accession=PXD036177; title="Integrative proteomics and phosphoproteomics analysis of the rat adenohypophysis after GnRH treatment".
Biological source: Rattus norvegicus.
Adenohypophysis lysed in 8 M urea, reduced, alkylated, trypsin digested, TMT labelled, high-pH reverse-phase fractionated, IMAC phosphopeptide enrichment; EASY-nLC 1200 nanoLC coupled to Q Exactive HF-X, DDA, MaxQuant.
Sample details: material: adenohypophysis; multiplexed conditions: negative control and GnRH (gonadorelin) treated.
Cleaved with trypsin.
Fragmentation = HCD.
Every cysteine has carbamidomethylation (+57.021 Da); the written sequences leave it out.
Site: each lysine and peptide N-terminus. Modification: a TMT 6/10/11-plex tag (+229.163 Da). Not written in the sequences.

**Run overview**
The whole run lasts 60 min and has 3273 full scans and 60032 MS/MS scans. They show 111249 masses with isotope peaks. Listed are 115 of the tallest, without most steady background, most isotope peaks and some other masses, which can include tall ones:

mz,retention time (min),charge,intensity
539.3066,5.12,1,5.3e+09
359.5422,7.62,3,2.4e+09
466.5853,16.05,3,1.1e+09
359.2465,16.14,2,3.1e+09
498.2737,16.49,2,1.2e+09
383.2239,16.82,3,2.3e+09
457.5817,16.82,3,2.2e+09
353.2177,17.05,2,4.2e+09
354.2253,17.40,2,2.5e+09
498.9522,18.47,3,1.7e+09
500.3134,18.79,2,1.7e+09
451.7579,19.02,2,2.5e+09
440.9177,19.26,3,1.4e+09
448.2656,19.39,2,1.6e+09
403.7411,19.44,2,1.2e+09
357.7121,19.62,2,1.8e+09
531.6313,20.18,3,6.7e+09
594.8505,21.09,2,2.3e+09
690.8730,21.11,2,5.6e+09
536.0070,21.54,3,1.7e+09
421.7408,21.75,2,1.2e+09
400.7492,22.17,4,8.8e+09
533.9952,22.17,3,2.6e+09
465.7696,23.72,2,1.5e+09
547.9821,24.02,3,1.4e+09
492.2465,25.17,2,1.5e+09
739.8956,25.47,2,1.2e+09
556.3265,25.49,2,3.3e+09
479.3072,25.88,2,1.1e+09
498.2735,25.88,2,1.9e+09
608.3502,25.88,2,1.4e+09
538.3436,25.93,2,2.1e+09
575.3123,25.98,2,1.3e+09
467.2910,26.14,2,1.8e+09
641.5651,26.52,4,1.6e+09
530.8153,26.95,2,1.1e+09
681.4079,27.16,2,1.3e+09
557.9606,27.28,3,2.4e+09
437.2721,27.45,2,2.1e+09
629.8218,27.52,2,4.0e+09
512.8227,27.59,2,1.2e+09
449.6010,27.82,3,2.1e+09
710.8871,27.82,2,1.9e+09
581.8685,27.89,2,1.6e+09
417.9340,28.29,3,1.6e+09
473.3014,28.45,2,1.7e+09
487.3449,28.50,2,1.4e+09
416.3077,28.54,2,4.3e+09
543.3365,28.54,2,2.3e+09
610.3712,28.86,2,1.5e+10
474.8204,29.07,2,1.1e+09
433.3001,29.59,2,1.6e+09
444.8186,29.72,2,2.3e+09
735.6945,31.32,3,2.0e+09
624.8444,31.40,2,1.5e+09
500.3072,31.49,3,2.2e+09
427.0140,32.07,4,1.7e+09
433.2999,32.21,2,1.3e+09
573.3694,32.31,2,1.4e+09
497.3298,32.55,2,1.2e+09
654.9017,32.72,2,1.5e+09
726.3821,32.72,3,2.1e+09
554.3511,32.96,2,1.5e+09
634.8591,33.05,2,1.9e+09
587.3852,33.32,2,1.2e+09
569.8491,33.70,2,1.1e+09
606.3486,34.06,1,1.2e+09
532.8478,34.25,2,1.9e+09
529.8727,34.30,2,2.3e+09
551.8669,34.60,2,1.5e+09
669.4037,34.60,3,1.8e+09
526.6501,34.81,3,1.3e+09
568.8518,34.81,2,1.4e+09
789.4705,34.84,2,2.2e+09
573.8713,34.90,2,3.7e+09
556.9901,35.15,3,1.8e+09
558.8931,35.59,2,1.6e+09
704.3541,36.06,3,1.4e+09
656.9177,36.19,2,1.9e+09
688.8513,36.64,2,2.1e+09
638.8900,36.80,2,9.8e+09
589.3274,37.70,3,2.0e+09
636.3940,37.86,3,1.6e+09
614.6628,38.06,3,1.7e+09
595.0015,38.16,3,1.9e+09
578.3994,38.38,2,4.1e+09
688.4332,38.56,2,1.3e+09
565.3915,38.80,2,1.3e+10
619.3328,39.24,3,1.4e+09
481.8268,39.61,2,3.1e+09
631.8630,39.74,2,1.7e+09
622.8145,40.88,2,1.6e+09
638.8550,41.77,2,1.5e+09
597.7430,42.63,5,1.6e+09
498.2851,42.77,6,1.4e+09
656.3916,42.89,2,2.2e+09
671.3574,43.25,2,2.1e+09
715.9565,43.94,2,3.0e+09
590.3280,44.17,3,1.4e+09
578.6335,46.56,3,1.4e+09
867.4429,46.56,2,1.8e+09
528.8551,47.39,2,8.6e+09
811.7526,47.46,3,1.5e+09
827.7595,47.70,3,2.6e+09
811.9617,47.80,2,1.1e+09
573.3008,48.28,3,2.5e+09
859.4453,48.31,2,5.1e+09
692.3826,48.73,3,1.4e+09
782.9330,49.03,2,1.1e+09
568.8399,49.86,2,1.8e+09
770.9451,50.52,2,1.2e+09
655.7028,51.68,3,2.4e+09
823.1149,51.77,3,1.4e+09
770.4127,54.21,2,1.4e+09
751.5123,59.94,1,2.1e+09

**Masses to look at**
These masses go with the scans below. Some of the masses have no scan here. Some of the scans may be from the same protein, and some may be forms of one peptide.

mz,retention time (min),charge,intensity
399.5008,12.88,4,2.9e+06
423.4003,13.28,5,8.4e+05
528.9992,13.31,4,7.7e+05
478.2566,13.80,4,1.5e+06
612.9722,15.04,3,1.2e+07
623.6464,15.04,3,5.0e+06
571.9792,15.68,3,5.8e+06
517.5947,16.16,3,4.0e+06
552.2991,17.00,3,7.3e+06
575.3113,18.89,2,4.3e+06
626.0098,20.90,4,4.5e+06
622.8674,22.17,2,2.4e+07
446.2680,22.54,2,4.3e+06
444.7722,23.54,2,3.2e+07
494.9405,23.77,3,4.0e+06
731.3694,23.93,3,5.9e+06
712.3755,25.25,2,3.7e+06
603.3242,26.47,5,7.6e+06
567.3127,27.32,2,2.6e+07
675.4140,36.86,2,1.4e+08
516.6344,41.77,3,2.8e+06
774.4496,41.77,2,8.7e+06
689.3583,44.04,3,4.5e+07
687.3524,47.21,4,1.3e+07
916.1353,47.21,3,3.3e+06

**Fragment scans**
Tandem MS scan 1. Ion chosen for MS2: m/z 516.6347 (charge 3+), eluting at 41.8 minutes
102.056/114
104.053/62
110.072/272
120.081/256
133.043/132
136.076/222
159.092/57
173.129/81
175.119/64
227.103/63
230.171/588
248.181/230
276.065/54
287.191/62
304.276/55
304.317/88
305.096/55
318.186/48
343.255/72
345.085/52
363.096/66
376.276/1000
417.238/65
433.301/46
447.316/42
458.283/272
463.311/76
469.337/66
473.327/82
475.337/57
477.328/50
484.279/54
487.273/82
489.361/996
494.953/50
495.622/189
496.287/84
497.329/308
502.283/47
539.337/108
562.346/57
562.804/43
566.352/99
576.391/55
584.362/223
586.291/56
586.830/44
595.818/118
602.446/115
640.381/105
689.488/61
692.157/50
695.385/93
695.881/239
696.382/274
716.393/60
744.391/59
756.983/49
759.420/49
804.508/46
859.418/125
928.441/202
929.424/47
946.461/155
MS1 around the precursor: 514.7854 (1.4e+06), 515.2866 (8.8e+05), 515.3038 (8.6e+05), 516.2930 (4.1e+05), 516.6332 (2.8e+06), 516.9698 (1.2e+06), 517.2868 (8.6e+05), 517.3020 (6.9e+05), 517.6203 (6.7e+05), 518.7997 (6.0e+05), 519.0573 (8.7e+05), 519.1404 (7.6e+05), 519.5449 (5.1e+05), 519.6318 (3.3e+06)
Match: GPLSCDSILK, firm, 99%
Source protein: Cyclin-G-associated kinase (Gak, P97874)
Annotated peaks: y1 = 376.276, y2 = 489.361, whole tag = 230.171, b3 = 497.329, b4 = 584.362, b7-18 = 928.441, b7 = 946.461, Imm-C(cam) = 133.043, b6 = 859.418, y3 = 602.446, b4-18 = 566.352, int(SCD) = 363.096, a3 = 469.337, b1 = 287.191, a5 = 716.393, b5 = 744.391, int(CD) = 276.065, int(SCD-18) = 345.085, y5 = 804.508

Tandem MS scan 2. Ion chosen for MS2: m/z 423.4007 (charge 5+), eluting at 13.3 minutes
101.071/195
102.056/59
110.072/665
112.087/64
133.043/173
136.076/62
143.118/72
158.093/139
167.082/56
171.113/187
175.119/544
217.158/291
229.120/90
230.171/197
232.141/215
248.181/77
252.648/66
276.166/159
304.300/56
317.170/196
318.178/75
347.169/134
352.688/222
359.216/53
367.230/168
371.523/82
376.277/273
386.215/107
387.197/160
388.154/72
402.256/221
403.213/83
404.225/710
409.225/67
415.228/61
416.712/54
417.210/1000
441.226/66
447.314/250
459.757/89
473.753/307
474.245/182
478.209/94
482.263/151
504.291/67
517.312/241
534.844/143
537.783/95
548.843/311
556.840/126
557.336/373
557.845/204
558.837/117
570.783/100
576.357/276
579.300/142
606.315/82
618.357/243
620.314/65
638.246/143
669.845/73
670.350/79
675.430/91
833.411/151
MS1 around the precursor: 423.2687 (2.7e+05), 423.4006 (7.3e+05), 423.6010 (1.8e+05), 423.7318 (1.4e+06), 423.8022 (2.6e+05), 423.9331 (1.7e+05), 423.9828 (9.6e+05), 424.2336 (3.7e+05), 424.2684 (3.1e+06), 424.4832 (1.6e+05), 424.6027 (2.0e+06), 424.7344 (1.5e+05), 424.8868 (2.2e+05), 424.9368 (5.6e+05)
Match: EDHRNVCVVHCMDGR, firm, 99%
Source protein: Cyclin-G-associated kinase (Gak, P97874)
Annotated peaks: Imm-H = 110.072, y1 = 175.119, y2 = 232.141, whole tag = 230.171, b2 = 474.245, Imm-C(cam) = 133.043, y5 = 638.246, y1-17 = 158.093, y3 = 347.169, b7^2 = 570.783, y4 = 478.209, b9^2 M+1 = 670.350, b9^2 = 669.845, y6^2 = 388.154, b5^2 = 441.226, b8^2 = 620.314, Imm-R-17 = 112.087, Imm-E = 102.056, b1 = 359.216

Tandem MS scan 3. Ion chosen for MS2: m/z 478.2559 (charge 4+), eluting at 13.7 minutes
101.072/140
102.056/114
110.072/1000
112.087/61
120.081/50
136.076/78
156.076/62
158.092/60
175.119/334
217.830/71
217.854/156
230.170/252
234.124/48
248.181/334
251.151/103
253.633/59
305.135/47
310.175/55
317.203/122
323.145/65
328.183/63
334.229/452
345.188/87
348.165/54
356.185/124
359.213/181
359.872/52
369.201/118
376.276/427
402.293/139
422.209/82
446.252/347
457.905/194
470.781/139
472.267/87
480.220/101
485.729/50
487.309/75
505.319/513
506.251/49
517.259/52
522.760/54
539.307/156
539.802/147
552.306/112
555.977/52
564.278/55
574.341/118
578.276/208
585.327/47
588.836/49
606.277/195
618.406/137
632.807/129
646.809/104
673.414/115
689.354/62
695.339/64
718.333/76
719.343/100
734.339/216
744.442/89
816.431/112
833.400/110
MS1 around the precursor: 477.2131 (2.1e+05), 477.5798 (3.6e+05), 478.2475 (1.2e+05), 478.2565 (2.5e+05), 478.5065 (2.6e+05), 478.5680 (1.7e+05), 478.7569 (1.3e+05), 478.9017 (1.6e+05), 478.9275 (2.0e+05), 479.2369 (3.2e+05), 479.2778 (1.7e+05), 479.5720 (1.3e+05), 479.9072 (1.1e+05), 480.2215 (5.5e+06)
Match: CSEQVHGQHLEK, firm, 98%
Source protein: Tectonin beta-propeller repeat containing 2 (Tecpr2, A0ABK0LI88)
Annotated peaks: Imm-H = 110.072, y2 = 505.319, y1 = 376.276, whole tag = 230.170, b4 = 734.339, b8^2 = 578.276, b3 = 606.277, y7^2 = 539.307, Imm-Q = 101.072, y6^2 = 470.781, y3 = 618.406, Imm-E = 102.056, b5 = 833.400, b9^2 = 646.809, y2-18 = 487.309, int(HGQ) = 323.145, y7^3 = 359.872, b6^2 = 485.729, y8^2 = 588.836

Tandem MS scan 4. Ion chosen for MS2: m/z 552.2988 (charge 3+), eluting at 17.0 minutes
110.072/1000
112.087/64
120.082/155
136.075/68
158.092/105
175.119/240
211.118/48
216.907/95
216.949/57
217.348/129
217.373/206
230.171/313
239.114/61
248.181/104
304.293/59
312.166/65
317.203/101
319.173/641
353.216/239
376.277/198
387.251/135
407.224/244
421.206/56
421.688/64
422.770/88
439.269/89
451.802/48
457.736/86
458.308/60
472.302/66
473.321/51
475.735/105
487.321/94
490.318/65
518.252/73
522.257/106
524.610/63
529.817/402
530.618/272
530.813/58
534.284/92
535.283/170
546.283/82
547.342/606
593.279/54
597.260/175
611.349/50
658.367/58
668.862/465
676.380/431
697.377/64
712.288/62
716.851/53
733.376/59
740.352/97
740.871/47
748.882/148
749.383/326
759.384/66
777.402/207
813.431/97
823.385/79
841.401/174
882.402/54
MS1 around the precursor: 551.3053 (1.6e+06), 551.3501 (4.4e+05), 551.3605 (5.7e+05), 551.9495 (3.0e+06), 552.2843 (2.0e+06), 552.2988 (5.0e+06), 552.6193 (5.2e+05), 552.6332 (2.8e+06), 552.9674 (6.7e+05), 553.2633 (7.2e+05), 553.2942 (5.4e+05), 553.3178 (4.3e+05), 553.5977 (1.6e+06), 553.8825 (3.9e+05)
Match: KGQ(+0.98)AVDYDGSR, firm, 98%
Source protein: Protein disulfide-isomerase A4 (Pdia4, P38659)
Annotated peaks: y3 = 319.173, b8^2 = 668.862, b6^2 = 529.817, whole tag = 230.171, y1 = 175.119, y5 = 597.260, b3^2 = 387.251, y1-17 = 158.092, b4^2 = 422.770, Imm-Y = 136.075, b5^2 = 472.302, b9^2 = 697.377, Imm-R-17 = 112.087, y6 = 712.288, y8 = 882.402, b7^2 = 611.349

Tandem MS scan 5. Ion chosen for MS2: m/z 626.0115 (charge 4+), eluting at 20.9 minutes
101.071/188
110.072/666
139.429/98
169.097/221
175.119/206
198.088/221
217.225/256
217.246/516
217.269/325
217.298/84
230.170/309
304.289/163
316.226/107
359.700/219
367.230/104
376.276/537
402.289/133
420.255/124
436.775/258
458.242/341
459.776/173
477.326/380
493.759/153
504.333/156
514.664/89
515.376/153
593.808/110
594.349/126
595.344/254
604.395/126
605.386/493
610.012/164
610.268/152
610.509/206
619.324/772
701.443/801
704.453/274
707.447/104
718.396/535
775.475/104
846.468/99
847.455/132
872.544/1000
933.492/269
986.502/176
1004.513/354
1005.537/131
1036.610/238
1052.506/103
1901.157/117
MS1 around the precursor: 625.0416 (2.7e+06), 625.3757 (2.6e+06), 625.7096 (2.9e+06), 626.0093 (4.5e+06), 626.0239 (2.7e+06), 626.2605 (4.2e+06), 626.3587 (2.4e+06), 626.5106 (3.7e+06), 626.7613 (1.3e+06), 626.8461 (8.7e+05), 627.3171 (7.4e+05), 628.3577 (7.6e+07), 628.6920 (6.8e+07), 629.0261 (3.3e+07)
Match: unidentified

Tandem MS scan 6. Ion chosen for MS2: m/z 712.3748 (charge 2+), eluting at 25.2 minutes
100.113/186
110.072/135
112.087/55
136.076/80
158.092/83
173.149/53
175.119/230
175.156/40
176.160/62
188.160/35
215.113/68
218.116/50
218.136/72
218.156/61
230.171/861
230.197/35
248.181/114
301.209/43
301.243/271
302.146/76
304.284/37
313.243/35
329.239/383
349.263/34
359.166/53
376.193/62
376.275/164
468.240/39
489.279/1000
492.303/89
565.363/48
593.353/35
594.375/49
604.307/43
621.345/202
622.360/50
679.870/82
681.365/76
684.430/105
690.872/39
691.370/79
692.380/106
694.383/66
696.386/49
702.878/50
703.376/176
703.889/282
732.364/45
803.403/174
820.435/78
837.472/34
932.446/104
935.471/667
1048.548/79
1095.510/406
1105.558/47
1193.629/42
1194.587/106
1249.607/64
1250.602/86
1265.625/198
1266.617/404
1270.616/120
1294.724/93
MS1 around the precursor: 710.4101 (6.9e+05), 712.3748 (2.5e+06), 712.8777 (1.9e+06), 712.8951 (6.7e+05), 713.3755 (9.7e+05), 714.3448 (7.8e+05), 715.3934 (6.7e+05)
Match: VYEAQDLGSGR, firm, 99%
Source protein: Cyclin-G-associated kinase (Gak, P97874)
Annotated peaks: y5 = 489.279, whole tag = 230.171, b6 = 935.471, y10 = 1095.510, b1 = 329.239, a1 = 301.243, y1 = 175.119, b3 = 621.345, prec-18^2 = 703.376, y8 = 803.403, b4 = 692.380, y9 = 932.446, b2 = 492.303, y1-17 = 158.092, Imm-Y = 136.076, b7 = 1048.548, b5 = 820.435, y3-17 = 302.146, y2-17 = 215.113, y4 = 376.193, Imm-R-17 = 112.087, y4-17 = 359.166, y7 = 732.364, y6 = 604.307, a3 = 593.353

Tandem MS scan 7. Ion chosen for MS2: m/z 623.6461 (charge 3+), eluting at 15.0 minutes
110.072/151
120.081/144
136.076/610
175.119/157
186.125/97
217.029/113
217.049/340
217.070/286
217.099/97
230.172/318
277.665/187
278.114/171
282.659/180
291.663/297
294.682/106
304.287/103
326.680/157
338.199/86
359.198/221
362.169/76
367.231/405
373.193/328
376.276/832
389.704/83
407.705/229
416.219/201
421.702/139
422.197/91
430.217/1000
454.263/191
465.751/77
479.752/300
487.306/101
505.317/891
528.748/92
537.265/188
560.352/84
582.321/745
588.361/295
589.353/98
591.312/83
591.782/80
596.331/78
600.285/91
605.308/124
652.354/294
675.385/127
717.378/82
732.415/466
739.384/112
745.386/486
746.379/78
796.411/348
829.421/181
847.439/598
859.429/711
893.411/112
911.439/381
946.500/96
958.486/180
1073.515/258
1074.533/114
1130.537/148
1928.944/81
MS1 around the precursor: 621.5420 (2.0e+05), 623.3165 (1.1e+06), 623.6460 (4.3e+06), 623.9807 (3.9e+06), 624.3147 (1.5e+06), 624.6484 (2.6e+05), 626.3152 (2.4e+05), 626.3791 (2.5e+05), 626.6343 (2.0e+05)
Match: HSQYNVDGSM(+15.99)EK, firm, 99%
Source protein: Serine/threonine-protein phosphatase PGAM5, mitochondrial (Pgam5, Q562B5)
Annotated peaks: b5^2 = 430.217, y2 = 505.317, y1 = 376.276, b3 = 582.321, b5 = 859.429, Imm-Y = 136.076, y6-64 = 847.439, b4 = 745.386, y5-64 = 732.415, b1 = 367.231, y6 = 911.439, y5 = 796.411, b4^2 = 373.193, whole tag = 230.172, b6^2 = 479.752, b3^2 = 291.663, y3 = 652.354, b7 = 1073.515, b2 = 454.263, b7^2 = 537.265, b6 = 958.486, b3-18^2 = 282.659, int(YN) = 278.114, y3^2 = 326.680, Imm-H = 110.072, b8 = 1130.537, b5-17^2 = 421.702, y4-64 = 675.385, y6-18 = 893.411, y4 = 739.384, y3-64^2 = 294.682, y2-18 = 487.306, y7-64 = 946.500, b7-17^2 = 528.748, b9-18^2 = 600.285, y5-18^2 = 389.704

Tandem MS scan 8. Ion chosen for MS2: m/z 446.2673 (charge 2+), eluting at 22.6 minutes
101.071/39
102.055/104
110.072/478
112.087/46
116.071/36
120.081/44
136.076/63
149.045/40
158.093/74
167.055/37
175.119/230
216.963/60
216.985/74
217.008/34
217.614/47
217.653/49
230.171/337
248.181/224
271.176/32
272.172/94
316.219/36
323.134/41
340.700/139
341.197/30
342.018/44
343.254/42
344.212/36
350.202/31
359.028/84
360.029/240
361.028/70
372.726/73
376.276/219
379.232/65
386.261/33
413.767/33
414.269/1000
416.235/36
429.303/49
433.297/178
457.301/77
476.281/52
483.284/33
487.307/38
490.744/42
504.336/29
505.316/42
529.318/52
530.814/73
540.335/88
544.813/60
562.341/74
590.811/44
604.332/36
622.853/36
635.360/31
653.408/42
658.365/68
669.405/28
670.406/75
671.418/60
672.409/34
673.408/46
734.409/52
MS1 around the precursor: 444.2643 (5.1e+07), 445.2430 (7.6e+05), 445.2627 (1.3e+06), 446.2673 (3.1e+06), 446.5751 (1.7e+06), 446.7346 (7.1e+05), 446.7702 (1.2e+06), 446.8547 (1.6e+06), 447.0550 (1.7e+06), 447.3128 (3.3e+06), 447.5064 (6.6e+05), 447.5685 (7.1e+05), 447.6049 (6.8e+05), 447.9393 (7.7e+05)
Match: not identified

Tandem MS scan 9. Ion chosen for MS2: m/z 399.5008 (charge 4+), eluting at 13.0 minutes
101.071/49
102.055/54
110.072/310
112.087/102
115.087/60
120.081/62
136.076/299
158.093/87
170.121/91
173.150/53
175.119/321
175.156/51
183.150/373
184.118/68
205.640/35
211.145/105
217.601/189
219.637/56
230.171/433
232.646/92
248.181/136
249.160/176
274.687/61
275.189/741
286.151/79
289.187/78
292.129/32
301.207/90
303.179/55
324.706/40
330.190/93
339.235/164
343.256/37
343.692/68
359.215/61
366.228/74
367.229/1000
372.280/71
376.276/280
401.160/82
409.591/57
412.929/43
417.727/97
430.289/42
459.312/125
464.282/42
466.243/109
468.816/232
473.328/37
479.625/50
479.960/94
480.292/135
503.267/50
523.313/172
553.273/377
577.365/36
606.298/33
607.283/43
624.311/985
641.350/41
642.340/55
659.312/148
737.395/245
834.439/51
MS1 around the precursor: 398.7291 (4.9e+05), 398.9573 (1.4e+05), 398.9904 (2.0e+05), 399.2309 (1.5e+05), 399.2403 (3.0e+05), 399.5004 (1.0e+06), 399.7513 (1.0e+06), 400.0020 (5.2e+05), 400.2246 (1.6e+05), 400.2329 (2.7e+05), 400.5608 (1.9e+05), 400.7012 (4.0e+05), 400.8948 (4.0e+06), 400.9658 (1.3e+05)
Match: ESGRPIKPPR, tentative, 40%
Source protein: Bromodomain-containing protein 2 (Brd2, Q6MGA9), if the peptide is right
Annotated peaks: whole tag = 230.171, y1 = 175.119, y6^2 = 468.816, Imm-R-17 = 112.087, b4^2 = 330.190, y1-17 = 158.093, b1 = 359.215, b7^3 = 409.591, b4-17 = 642.340, Imm-E = 102.055, b3 = 503.267, y9^3 = 412.929, b4-18 = 641.350

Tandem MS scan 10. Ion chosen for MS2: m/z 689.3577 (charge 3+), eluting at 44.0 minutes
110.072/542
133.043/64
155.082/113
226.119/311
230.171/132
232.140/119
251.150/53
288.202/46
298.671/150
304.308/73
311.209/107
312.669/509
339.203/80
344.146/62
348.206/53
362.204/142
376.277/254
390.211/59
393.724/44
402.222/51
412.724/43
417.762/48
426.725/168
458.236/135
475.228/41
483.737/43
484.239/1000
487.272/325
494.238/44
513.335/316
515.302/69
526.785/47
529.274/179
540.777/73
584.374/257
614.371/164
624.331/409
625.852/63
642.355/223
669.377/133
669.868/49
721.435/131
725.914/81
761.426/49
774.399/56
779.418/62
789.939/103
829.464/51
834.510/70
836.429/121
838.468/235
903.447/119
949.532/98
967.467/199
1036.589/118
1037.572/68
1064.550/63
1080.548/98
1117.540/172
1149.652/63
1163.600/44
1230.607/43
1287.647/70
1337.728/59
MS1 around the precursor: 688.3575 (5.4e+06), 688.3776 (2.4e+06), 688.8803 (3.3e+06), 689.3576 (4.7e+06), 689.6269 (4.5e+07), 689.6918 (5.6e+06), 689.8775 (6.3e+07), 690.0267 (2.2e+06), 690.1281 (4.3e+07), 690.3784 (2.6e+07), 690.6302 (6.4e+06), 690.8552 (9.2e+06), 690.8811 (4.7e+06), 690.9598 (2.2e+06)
Match: GDLVCEVDLGHLAPEGR, firm, 99%
Source protein: 15-oxoprostaglandin 13-reductase (Ptgr3, D4A264)
Annotated peaks: Imm-H = 110.072, y6 = 642.355, y5 = 529.274, b8 = 1117.540, b4 = 614.371, y4 = 458.236, whole tag = 230.171, y8 = 836.429, b6 = 903.447, y2 = 232.140, y9 = 949.532, b10 = 1287.647, b3 = 515.302, Imm-C(cam) = 133.043, y10 = 1064.550, int(EVD) = 344.146, y7 = 779.418, y7^2 = 390.211, b5 = 774.399, b2 = 402.222, y11 = 1163.600, b9 = 1230.607
Likely co-fragmented peptide: AADHVEDLPGALSTLSDLHAHK, 4+, precursor 689.63. Ions: y1 = 376.277, b3 = 487.272, y2 = 513.335, y3 = 584.374, b4 = 624.331, y4 = 721.435, y5 = 834.510, b7 = 967.467, b8 = 1080.548, y8 = 1149.652

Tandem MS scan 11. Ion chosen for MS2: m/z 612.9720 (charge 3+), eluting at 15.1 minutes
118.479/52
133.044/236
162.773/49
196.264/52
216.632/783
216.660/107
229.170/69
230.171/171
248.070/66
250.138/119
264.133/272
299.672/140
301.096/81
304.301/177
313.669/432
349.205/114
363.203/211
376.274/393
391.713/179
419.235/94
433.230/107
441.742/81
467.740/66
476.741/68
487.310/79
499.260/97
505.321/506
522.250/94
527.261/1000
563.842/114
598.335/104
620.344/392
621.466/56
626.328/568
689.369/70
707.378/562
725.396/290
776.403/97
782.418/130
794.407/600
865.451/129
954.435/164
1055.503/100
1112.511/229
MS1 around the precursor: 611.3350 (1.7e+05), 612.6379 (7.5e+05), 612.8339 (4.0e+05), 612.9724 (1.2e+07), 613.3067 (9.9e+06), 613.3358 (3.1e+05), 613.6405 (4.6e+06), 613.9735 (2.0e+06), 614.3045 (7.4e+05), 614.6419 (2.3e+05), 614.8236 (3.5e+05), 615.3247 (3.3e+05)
Match: CHVVGTCSSDEK, firm, 99%
Source protein: 15-oxoprostaglandin 13-reductase (Ptgr3, D4A264)
Annotated peaks: b2 = 527.261, y5 = 794.407, b3 = 626.328, y4 = 707.378, y2 = 505.321, b3^2 = 313.669, y1 = 376.274, y3 = 620.344, b4 = 725.396, b2^2 = 264.133, Imm-C(cam) = 133.044, y8 = 1112.511, b4^2 = 363.203, b5^2 = 391.713, whole tag = 230.171, y6 = 954.435, b5 = 782.418, b6-18 = 865.451, b6-18^2 = 433.230, a3 = 598.335, y7 = 1055.503, a2 = 499.260, y5-18 = 776.403, b7^2 = 522.250, y2-18 = 487.310, y4-18 = 689.369, int(CS) = 248.070

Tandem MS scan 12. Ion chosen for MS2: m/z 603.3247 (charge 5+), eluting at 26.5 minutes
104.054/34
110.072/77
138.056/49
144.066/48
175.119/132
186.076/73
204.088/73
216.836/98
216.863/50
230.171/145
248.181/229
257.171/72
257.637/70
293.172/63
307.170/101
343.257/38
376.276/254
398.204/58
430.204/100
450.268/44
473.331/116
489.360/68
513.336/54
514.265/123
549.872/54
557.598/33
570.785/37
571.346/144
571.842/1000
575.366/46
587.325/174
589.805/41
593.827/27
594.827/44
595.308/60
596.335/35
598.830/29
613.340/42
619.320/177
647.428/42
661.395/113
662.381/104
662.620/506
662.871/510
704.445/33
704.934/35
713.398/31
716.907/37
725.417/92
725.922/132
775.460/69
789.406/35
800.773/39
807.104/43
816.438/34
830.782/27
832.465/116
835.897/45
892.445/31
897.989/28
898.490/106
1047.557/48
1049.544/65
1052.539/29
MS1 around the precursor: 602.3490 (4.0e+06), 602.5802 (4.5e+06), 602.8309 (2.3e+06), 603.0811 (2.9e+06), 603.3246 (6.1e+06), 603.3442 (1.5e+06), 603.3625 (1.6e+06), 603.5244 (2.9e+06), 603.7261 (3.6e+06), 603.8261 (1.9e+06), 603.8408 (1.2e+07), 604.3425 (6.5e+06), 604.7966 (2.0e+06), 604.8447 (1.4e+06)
Match: no reliable match

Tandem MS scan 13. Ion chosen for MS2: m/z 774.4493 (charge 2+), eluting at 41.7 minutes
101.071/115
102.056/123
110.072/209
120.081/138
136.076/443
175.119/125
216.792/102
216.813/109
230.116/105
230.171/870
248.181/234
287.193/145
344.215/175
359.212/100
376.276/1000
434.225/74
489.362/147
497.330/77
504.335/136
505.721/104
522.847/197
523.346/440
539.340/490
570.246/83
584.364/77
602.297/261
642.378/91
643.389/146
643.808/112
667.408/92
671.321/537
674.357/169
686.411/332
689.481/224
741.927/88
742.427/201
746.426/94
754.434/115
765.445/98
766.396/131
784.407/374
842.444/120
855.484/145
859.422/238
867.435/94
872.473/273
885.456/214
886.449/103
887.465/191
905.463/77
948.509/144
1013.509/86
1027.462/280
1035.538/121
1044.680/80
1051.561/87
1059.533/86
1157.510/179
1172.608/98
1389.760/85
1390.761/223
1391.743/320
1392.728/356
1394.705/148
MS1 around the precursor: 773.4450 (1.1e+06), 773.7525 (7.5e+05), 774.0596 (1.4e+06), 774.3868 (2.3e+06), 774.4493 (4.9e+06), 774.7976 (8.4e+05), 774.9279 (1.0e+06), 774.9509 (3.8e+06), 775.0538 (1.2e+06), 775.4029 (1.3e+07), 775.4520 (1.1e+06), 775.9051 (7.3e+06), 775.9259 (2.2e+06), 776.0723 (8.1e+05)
The same neutral mass as scan 1, in a different charge state and at about the same time. The peaks in common include scan 1's b1, b3, b4, b6, y1 and y2.
Match: GPLSCDSILK, firm, 99%
Source protein: Cyclin-G-associated kinase (Gak, P97874)
Annotated peaks: y1 = 376.276, whole tag = 230.171, b6 = 859.422, y4 = 689.481, y2 = 489.362, b1 = 287.193, prec-18^2 = 765.445, b9 = 1172.608, y7 = 1051.561, b8 = 1059.533, b4 = 584.364, b3 = 497.330

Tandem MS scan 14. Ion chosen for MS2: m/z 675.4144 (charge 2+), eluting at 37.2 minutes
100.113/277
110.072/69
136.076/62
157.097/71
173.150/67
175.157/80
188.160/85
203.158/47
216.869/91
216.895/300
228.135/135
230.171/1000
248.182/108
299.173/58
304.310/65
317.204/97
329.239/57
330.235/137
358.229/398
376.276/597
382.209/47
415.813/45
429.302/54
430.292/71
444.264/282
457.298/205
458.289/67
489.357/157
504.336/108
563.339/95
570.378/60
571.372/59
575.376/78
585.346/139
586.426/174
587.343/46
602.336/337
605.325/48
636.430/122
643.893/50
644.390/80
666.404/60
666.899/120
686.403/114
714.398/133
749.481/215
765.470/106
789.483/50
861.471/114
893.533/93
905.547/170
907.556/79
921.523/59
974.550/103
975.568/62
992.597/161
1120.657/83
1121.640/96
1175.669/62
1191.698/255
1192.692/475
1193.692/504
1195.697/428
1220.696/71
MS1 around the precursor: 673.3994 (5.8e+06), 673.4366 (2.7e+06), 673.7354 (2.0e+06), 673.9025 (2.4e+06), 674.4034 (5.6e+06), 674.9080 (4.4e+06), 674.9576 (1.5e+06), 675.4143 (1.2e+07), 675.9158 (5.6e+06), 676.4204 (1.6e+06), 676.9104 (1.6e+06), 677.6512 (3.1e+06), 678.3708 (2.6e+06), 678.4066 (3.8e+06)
Match: QVQEFLK, firm, 99%
Source protein: Protein disulfide-isomerase A4 (Pdia4, P38659)
Annotated peaks: whole tag = 230.171, y1 = 376.276, b1 = 358.229, b2 = 457.298, y6 = 992.597, y2 = 489.357, b3 = 585.346, a1 = 330.235, b4 = 714.398, y3 = 636.430, prec-17^2 = 666.899, b5 = 861.471, a4 = 686.403, y4 = 765.470, b6 = 974.550, y5 = 893.533, y6-17 = 975.568, prec-18^2 = 666.404, a2 = 429.302

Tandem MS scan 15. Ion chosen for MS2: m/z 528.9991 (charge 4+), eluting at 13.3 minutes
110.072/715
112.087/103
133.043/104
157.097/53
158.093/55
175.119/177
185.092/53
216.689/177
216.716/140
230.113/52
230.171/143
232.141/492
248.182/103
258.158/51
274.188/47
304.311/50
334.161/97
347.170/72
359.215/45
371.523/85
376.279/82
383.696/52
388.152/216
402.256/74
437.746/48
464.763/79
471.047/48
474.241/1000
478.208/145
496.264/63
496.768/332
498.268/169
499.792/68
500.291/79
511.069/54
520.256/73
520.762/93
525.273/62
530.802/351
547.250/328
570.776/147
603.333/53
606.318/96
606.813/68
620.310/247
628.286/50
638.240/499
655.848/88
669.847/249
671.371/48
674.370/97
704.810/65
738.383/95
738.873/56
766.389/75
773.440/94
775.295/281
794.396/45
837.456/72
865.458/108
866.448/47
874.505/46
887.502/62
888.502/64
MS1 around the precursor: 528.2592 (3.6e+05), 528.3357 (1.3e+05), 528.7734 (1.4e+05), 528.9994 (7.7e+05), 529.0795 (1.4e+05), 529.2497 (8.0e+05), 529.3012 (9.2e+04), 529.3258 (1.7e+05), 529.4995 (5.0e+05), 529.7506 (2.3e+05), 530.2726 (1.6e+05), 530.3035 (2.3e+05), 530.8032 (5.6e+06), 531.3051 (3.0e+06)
Same neutral mass as scan 2, in a different charge state and at about the same time. The peaks in common include scan 2's b8^2, b9^2, y1, y2, y3, y4, y5 and y6^2.
Match: EDHRNVCVVHCMDGR, firm, 99%
Source protein: Cyclin-G-associated kinase (Gak, P97874)
Annotated peaks: b2 = 474.241, Imm-H = 110.072, y5 = 638.240, y2 = 232.141, y13^3 = 547.250, y6 = 775.295, b9^2 = 669.847, b8^2 = 620.310, y6^2 = 388.152, y1 = 175.119, b7^2 = 570.776, y4 = 478.208, whole tag = 230.171, Imm-C(cam) = 133.043, Imm-R-17 = 112.087, b10^2 = 738.383, y3 = 347.170, y1-17 = 158.093, b1 = 359.215

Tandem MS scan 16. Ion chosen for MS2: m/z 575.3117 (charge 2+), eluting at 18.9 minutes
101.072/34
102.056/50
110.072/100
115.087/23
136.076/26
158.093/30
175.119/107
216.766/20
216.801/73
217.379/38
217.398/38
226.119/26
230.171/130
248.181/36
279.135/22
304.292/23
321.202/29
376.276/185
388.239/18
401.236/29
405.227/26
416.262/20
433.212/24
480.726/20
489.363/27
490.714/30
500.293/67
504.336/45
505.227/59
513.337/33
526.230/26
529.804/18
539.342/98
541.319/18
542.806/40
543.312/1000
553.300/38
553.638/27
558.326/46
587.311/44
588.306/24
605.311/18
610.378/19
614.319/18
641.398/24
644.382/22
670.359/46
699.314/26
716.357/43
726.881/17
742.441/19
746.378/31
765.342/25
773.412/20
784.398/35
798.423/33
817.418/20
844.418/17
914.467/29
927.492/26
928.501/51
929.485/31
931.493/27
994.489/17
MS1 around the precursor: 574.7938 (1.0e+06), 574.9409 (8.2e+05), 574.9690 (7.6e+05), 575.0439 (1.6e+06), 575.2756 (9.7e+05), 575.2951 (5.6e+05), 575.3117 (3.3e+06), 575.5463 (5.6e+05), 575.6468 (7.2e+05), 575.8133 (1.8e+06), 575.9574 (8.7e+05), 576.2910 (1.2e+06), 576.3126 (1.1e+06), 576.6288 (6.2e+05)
Match: M(+15.99)EVEQLR, good, 90%
Source protein: Guanine nucleotide-binding protein G(I)/G(S)/G(O) subunit gamma-11 (Gng11, P61954)
Annotated peaks: prec-64^2 = 543.312, whole tag = 230.171, y1 = 175.119, Imm-E = 102.056, b4-64 = 670.359, b3-18 = 587.311, b4-18 = 716.357, Imm-Q = 101.072, b5-64 = 798.423, y1-17 = 158.093, y5 = 644.382, y6 = 773.412, y3 = 416.262, b3 = 605.311, b3-64 = 541.319, b5-18 = 844.418

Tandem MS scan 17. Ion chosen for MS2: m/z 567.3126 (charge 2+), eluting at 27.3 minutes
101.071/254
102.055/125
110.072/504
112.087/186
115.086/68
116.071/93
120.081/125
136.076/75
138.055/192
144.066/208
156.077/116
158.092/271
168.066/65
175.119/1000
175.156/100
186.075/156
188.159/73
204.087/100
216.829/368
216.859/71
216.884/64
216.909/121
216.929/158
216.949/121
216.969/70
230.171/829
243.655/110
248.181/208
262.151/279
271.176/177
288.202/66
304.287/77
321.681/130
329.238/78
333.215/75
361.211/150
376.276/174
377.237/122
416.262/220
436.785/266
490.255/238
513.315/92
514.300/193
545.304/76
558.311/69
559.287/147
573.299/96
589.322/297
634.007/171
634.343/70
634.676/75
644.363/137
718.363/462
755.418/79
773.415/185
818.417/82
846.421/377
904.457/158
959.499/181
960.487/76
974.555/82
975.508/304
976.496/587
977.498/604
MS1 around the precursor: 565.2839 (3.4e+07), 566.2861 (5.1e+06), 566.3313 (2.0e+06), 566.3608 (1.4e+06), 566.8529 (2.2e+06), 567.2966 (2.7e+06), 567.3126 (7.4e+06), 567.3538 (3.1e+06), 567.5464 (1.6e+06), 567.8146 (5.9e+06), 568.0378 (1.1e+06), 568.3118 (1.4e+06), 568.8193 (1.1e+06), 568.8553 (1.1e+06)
Relative to scan 16, this peptide measures about 16.00 Da lighter. Recurring here: scan 16's y1, y3 and y6. Shifted by that mass: scan 16's b3 to 589.322.
Match: MEVEQLR, firm, 99%
Source protein: Guanine nucleotide-binding protein G(I)/G(S)/G(O) subunit gamma-11 (Gng11, P61954)
Annotated peaks: y1 = 175.119, whole tag = 230.171, b4 = 718.363, b5 = 846.421, b3 = 589.322, y1-17 = 158.092, Imm-Q = 101.071, b2 = 490.255, y3 = 416.262, Imm-R-17 = 112.087, y6 = 773.415, b6 = 959.499, y2-17 = 271.176, b1 = 361.211, y5 = 644.363, Imm-E = 102.055, y4 = 545.304, a1 = 333.215, prec-18^2 = 558.311, y2 = 288.202

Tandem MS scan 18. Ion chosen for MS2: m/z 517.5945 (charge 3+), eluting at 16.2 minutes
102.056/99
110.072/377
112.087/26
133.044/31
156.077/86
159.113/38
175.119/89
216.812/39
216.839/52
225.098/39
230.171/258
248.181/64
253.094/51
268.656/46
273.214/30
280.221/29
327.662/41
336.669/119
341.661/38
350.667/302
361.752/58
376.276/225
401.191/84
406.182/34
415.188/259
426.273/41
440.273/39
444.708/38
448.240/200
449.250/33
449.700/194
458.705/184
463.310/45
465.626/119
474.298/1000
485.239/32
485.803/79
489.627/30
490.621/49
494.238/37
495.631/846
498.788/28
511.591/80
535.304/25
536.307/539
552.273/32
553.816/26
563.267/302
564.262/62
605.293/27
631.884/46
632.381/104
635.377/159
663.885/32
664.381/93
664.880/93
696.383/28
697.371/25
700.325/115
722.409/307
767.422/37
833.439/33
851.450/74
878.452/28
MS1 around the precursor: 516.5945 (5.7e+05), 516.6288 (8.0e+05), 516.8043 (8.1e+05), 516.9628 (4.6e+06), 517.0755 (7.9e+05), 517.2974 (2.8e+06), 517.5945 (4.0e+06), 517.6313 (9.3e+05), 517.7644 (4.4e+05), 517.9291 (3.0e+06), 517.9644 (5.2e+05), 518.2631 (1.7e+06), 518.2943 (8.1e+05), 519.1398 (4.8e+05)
Match: W(+31.99)DHESVCK, good, 90%
Source protein: Luc7-like protein (Luc7l3, D3ZFB2)
Annotated peaks: y2 = 536.307, Imm-H = 110.072, y4 = 722.409, b3^2 = 350.667, b2 = 563.267, b4^2 = 415.188, whole tag = 230.171, y1 = 376.276, b1 = 448.240, b5-18^2 = 449.700, b5^2 = 458.705, y3 = 635.377, b3 = 700.325, Imm-E = 102.056, prec-18^3 = 511.591, y5 = 851.450, int(DH) = 253.094, y2^2 = 268.656, int(DH-28) = 225.098, b3-18^2 = 341.661, b4-18^2 = 406.182, y5-18 = 833.439, y7^2 = 552.273, Imm-C(cam) = 133.044

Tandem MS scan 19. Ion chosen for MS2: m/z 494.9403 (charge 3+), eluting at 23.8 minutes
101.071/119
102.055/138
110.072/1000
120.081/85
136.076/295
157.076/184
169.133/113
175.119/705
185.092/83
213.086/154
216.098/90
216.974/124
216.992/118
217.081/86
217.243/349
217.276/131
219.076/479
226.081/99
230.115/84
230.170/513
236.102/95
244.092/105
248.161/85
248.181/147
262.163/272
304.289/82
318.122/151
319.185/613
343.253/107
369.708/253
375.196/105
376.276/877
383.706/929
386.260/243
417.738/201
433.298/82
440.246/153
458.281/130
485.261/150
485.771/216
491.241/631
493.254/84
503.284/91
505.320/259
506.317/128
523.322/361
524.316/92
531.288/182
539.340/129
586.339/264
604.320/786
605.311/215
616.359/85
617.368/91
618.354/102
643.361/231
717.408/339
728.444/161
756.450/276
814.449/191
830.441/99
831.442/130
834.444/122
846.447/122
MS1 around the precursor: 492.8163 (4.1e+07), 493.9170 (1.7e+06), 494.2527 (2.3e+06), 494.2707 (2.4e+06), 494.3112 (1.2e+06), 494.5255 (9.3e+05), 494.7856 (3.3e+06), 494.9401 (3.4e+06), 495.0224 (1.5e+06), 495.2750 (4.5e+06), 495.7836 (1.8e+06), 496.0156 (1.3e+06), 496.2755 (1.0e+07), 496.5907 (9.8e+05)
Match: VGHNEIIGVCR, firm, 99%
Source protein: Synaptotagmin-6 (Syt6, Q62746)
Annotated peaks: Imm-H = 110.072, b5^2 = 383.706, y5 = 604.320, y1 = 175.119, y4 = 491.241, b4^2 = 319.185, whole tag = 230.170, b3 = 523.322, y6 = 717.408, b3^2 = 262.163, b2 = 386.260, b6^2 = 440.246, y2-17 = 318.122, Imm-E = 102.055, y7 = 846.447, b5-17^2 = 375.196, int(NE) = 244.092, int(NE-18) = 226.081, int(NE-28) = 216.098

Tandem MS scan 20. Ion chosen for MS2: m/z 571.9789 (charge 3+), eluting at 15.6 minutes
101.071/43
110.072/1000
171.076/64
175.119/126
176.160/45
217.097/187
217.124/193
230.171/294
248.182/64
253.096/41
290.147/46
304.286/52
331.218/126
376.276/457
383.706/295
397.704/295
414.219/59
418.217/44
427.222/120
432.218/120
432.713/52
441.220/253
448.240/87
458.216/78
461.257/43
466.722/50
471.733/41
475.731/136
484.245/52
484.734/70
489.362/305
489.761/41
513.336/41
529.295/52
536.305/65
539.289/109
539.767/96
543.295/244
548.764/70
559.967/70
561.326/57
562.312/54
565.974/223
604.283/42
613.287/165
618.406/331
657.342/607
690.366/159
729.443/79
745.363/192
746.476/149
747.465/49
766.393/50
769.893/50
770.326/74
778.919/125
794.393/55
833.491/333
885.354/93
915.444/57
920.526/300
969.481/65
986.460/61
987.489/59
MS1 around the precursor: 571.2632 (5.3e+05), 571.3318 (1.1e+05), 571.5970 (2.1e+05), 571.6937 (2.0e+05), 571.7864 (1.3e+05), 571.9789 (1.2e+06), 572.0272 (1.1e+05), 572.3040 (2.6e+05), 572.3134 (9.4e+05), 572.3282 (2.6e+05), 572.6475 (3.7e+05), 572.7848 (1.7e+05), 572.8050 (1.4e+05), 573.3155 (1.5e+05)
Match: TPDGGHSSQEIK, firm, 99%
Source protein: RAP1 GTPase activating protein 2 (Rap1gap2, A0A8I6AMZ1)
Annotated peaks: Imm-H = 110.072, b5 = 657.342, y1 = 376.276, y5 = 833.491, y3 = 618.406, y2 = 489.362, y6 = 920.526, b6^2 = 397.704, whole tag = 230.171, b7^2 = 441.220, b3 = 543.295, prec-18^3 = 565.974, b10^2 = 613.287, b8-18^2 = 475.731, b1 = 331.218, b7-18^2 = 432.218, b9-18^2 = 539.767, y4-17 = 729.443, b9^2 = 548.764, b8^2 = 484.734, b6 = 794.393, y7^2 = 529.295, Imm-Q = 101.071, b10-18^2 = 604.283

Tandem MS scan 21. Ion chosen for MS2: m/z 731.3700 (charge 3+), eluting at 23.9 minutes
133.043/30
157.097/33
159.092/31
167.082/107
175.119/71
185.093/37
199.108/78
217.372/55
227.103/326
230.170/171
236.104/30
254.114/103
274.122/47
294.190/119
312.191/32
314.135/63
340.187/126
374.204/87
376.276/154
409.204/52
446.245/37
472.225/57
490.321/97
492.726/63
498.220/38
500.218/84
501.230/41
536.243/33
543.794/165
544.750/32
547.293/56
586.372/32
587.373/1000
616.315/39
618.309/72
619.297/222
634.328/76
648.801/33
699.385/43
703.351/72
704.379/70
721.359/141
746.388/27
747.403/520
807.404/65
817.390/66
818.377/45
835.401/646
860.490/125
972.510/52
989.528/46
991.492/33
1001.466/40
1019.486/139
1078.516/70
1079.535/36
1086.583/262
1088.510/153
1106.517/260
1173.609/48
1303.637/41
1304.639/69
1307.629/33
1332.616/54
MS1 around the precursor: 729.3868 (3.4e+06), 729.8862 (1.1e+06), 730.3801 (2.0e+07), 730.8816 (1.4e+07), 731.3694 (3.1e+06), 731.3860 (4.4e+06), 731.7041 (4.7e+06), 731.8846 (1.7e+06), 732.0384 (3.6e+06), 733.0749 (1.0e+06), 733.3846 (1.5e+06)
Match: SETSSNPSSPEICPNK, firm, 99%
Source protein: RAP1 GTPase activating protein 2 (Rap1gap2, A0A8I6AMZ1)
Annotated peaks: y3 = 587.373, b6 = 835.401, y4 = 747.403, int(PE) = 227.103, y7 = 1086.583, b9 = 1106.517, whole tag = 230.170, y7^2 = 543.794, y1 = 376.276, b9-18 = 1088.510, b5 = 721.359, b8 = 1019.486, int(PEI) = 340.187, y5 = 860.490, y3^2 = 294.190, int(PS-18) = 167.082, y2 = 490.321, y4^2 = 374.204, int(PEIC) = 500.218, int(PE-28) = 199.108, b4 = 634.328, b5-18 = 703.351, a9 = 1078.516, b6-18 = 817.390, a6 = 807.404, int(SPE) = 314.135, b3 = 547.293, b11 = 1332.616, y6-17 = 972.510, y8 = 1173.609, int(IC) = 274.122, y6 = 989.528, b6-17 = 818.377, b8-18 = 1001.466, b4-18 = 616.315, int(PSSPE) = 498.220, b2 = 446.245, int(PS) = 185.093, a8 = 991.492, int(PS-28) = 157.097, Imm-C(cam) = 133.043

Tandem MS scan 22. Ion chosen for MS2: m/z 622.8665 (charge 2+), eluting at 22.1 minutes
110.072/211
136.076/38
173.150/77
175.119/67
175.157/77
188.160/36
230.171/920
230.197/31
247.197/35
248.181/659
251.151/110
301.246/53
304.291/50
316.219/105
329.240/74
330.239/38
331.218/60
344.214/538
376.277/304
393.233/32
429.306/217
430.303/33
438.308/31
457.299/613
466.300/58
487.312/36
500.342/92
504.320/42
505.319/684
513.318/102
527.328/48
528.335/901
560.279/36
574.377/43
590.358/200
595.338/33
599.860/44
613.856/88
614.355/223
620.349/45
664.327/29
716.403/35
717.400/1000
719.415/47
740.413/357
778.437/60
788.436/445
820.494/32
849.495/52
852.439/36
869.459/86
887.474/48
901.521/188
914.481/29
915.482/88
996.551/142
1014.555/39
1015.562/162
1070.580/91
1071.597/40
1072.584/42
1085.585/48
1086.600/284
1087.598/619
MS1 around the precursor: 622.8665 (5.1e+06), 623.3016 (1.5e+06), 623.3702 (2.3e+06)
Match: NLAPDEK, firm, 99%
Source protein: Luc7-like protein (Luc7l3, D3ZFB2)
Annotated peaks: y4 = 717.400, whole tag = 230.171, b3 = 528.335, y2 = 505.319, b2 = 457.299, b1 = 344.214, y5 = 788.436, b5 = 740.413, y1 = 376.277, prec-17^2 = 614.355, a2 = 429.306, y6 = 901.521, a1 = 316.219, a3 = 500.342, prec-18^2 = 613.856, b6 = 869.459, y3 = 620.349, b6-17 = 852.439, y2-18 = 487.312

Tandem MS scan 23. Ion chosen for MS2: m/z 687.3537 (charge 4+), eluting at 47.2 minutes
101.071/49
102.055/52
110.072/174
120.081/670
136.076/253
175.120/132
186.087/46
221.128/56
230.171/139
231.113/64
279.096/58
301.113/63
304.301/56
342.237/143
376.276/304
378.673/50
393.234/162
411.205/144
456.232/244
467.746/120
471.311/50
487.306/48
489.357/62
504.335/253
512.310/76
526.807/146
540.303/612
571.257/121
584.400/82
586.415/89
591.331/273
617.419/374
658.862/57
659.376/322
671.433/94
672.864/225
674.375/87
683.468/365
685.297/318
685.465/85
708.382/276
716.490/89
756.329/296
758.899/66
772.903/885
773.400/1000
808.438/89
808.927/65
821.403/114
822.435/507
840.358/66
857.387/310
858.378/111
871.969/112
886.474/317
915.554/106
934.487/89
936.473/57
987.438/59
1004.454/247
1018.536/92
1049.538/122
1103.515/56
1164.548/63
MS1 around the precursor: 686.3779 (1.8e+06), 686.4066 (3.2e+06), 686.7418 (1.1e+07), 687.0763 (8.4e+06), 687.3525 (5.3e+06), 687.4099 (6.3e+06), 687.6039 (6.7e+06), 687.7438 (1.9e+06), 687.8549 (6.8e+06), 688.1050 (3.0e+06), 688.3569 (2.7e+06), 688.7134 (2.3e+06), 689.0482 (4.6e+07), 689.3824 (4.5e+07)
Match: ALGISPFHEYAEVVFTANDSGHR, firm, 99%
Source protein: Transthyretin (Ttr, P02767)
Annotated peaks: b12^2 M+1 = 773.400, b12^2 = 772.903, Imm-F = 120.081, b13^2 = 822.435, y6 = 685.297, y8 = 857.387, y7 = 756.329, b11^2 = 708.382, b9^2 = 591.331, Imm-Y = 136.076, y9 = 1004.454, y4 = 456.232, b10^2 = 672.864, Imm-H = 110.072, b8^2 = 526.807, whole tag = 230.171, y1 = 175.120, y5 = 571.257, b14^2 = 871.969, b7 = 915.554, b5 = 671.433, b4 = 584.400, y8-17 = 840.358, int(AND) = 301.113, y9-17 = 987.438, y10 = 1103.515, Imm-E = 102.055, b3 = 471.311, y7^2 = 378.673, int(AN) = 186.087

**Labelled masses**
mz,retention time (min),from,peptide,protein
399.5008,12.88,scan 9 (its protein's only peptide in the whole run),ESGRPIKPPR (only a guess),"Brd2, if the peptide is right (rests on one peptide)"
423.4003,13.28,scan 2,EDHRNVCVVHCMDGR,Gak
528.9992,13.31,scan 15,EDHRNVCVVHCMDGR,Gak
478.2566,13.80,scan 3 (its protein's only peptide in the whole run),CSEQVHGQHLEK,Tecpr2 (rests on one peptide)
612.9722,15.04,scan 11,CHVVGTCSSDEK,Ptgr3
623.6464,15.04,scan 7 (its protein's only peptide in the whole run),HSQYNVDGSM(+15.99)EK,Pgam5 (rests on one peptide)
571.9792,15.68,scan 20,TPDGGHSSQEIK,Rap1gap2
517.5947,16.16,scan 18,W(+31.99)DHESVCK,Luc7l3
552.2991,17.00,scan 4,KGQ(+0.98)AVDYDGSR,Pdia4
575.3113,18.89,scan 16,M(+15.99)EVEQLR,Gng11
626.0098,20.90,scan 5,not assigned,-
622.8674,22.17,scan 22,NLAPDEK,Luc7l3
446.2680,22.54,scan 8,not assigned,-
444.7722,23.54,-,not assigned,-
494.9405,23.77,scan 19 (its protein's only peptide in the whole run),VGHNEIIGVCR,Syt6 (rests on one peptide)
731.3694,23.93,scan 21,SETSSNPSSPEICPNK,Rap1gap2
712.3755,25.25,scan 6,VYEAQDLGSGR,Gak
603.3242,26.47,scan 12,not assigned,-
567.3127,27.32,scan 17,MEVEQLR,Gng11
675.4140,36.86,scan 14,QVQEFLK,Pdia4
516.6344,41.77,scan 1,GPLSCDSILK,Gak
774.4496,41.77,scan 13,GPLSCDSILK,Gak
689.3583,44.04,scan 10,GDLVCEVDLGHLAPEGR,Ptgr3
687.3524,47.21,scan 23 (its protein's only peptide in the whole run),ALGISPFHEYAEVVFTANDSGHR,Ttr (rests on one peptide)
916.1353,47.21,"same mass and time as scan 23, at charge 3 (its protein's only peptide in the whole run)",ALGISPFHEYAEVVFTANDSGHR,Ttr (rests on one peptide)

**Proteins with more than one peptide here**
- Scans 1, 2, 6, 13 and 15: 3 peptides of Cyclin-G-associated kinase (Gak, P97874). These scans cover residues 54-64, 141-150 and 496-510 of its 1305 residues.
- Scans 4 and 14: 2 peptides of Protein disulfide-isomerase A4 (Pdia4, P38659). These scans cover residues 143-153 and 293-299 of its 643 residues.
- Scans 10 and 11: 2 peptides of 15-oxoprostaglandin 13-reductase (Ptgr3, D4A264). These scans cover residues 198-209 and 326-342 of its 377 residues.
- Scans 18 and 22: 2 peptides of Luc7-like protein (Luc7l3, D3ZFB2). These scans cover residues 17-23 and 29-36 of its 491 residues.
- Scans 20 and 21: 2 peptides of RAP1 GTPase activating protein 2 (Rap1gap2, A0A8I6AMZ1). These scans cover residues 670-697 of its 808 residues.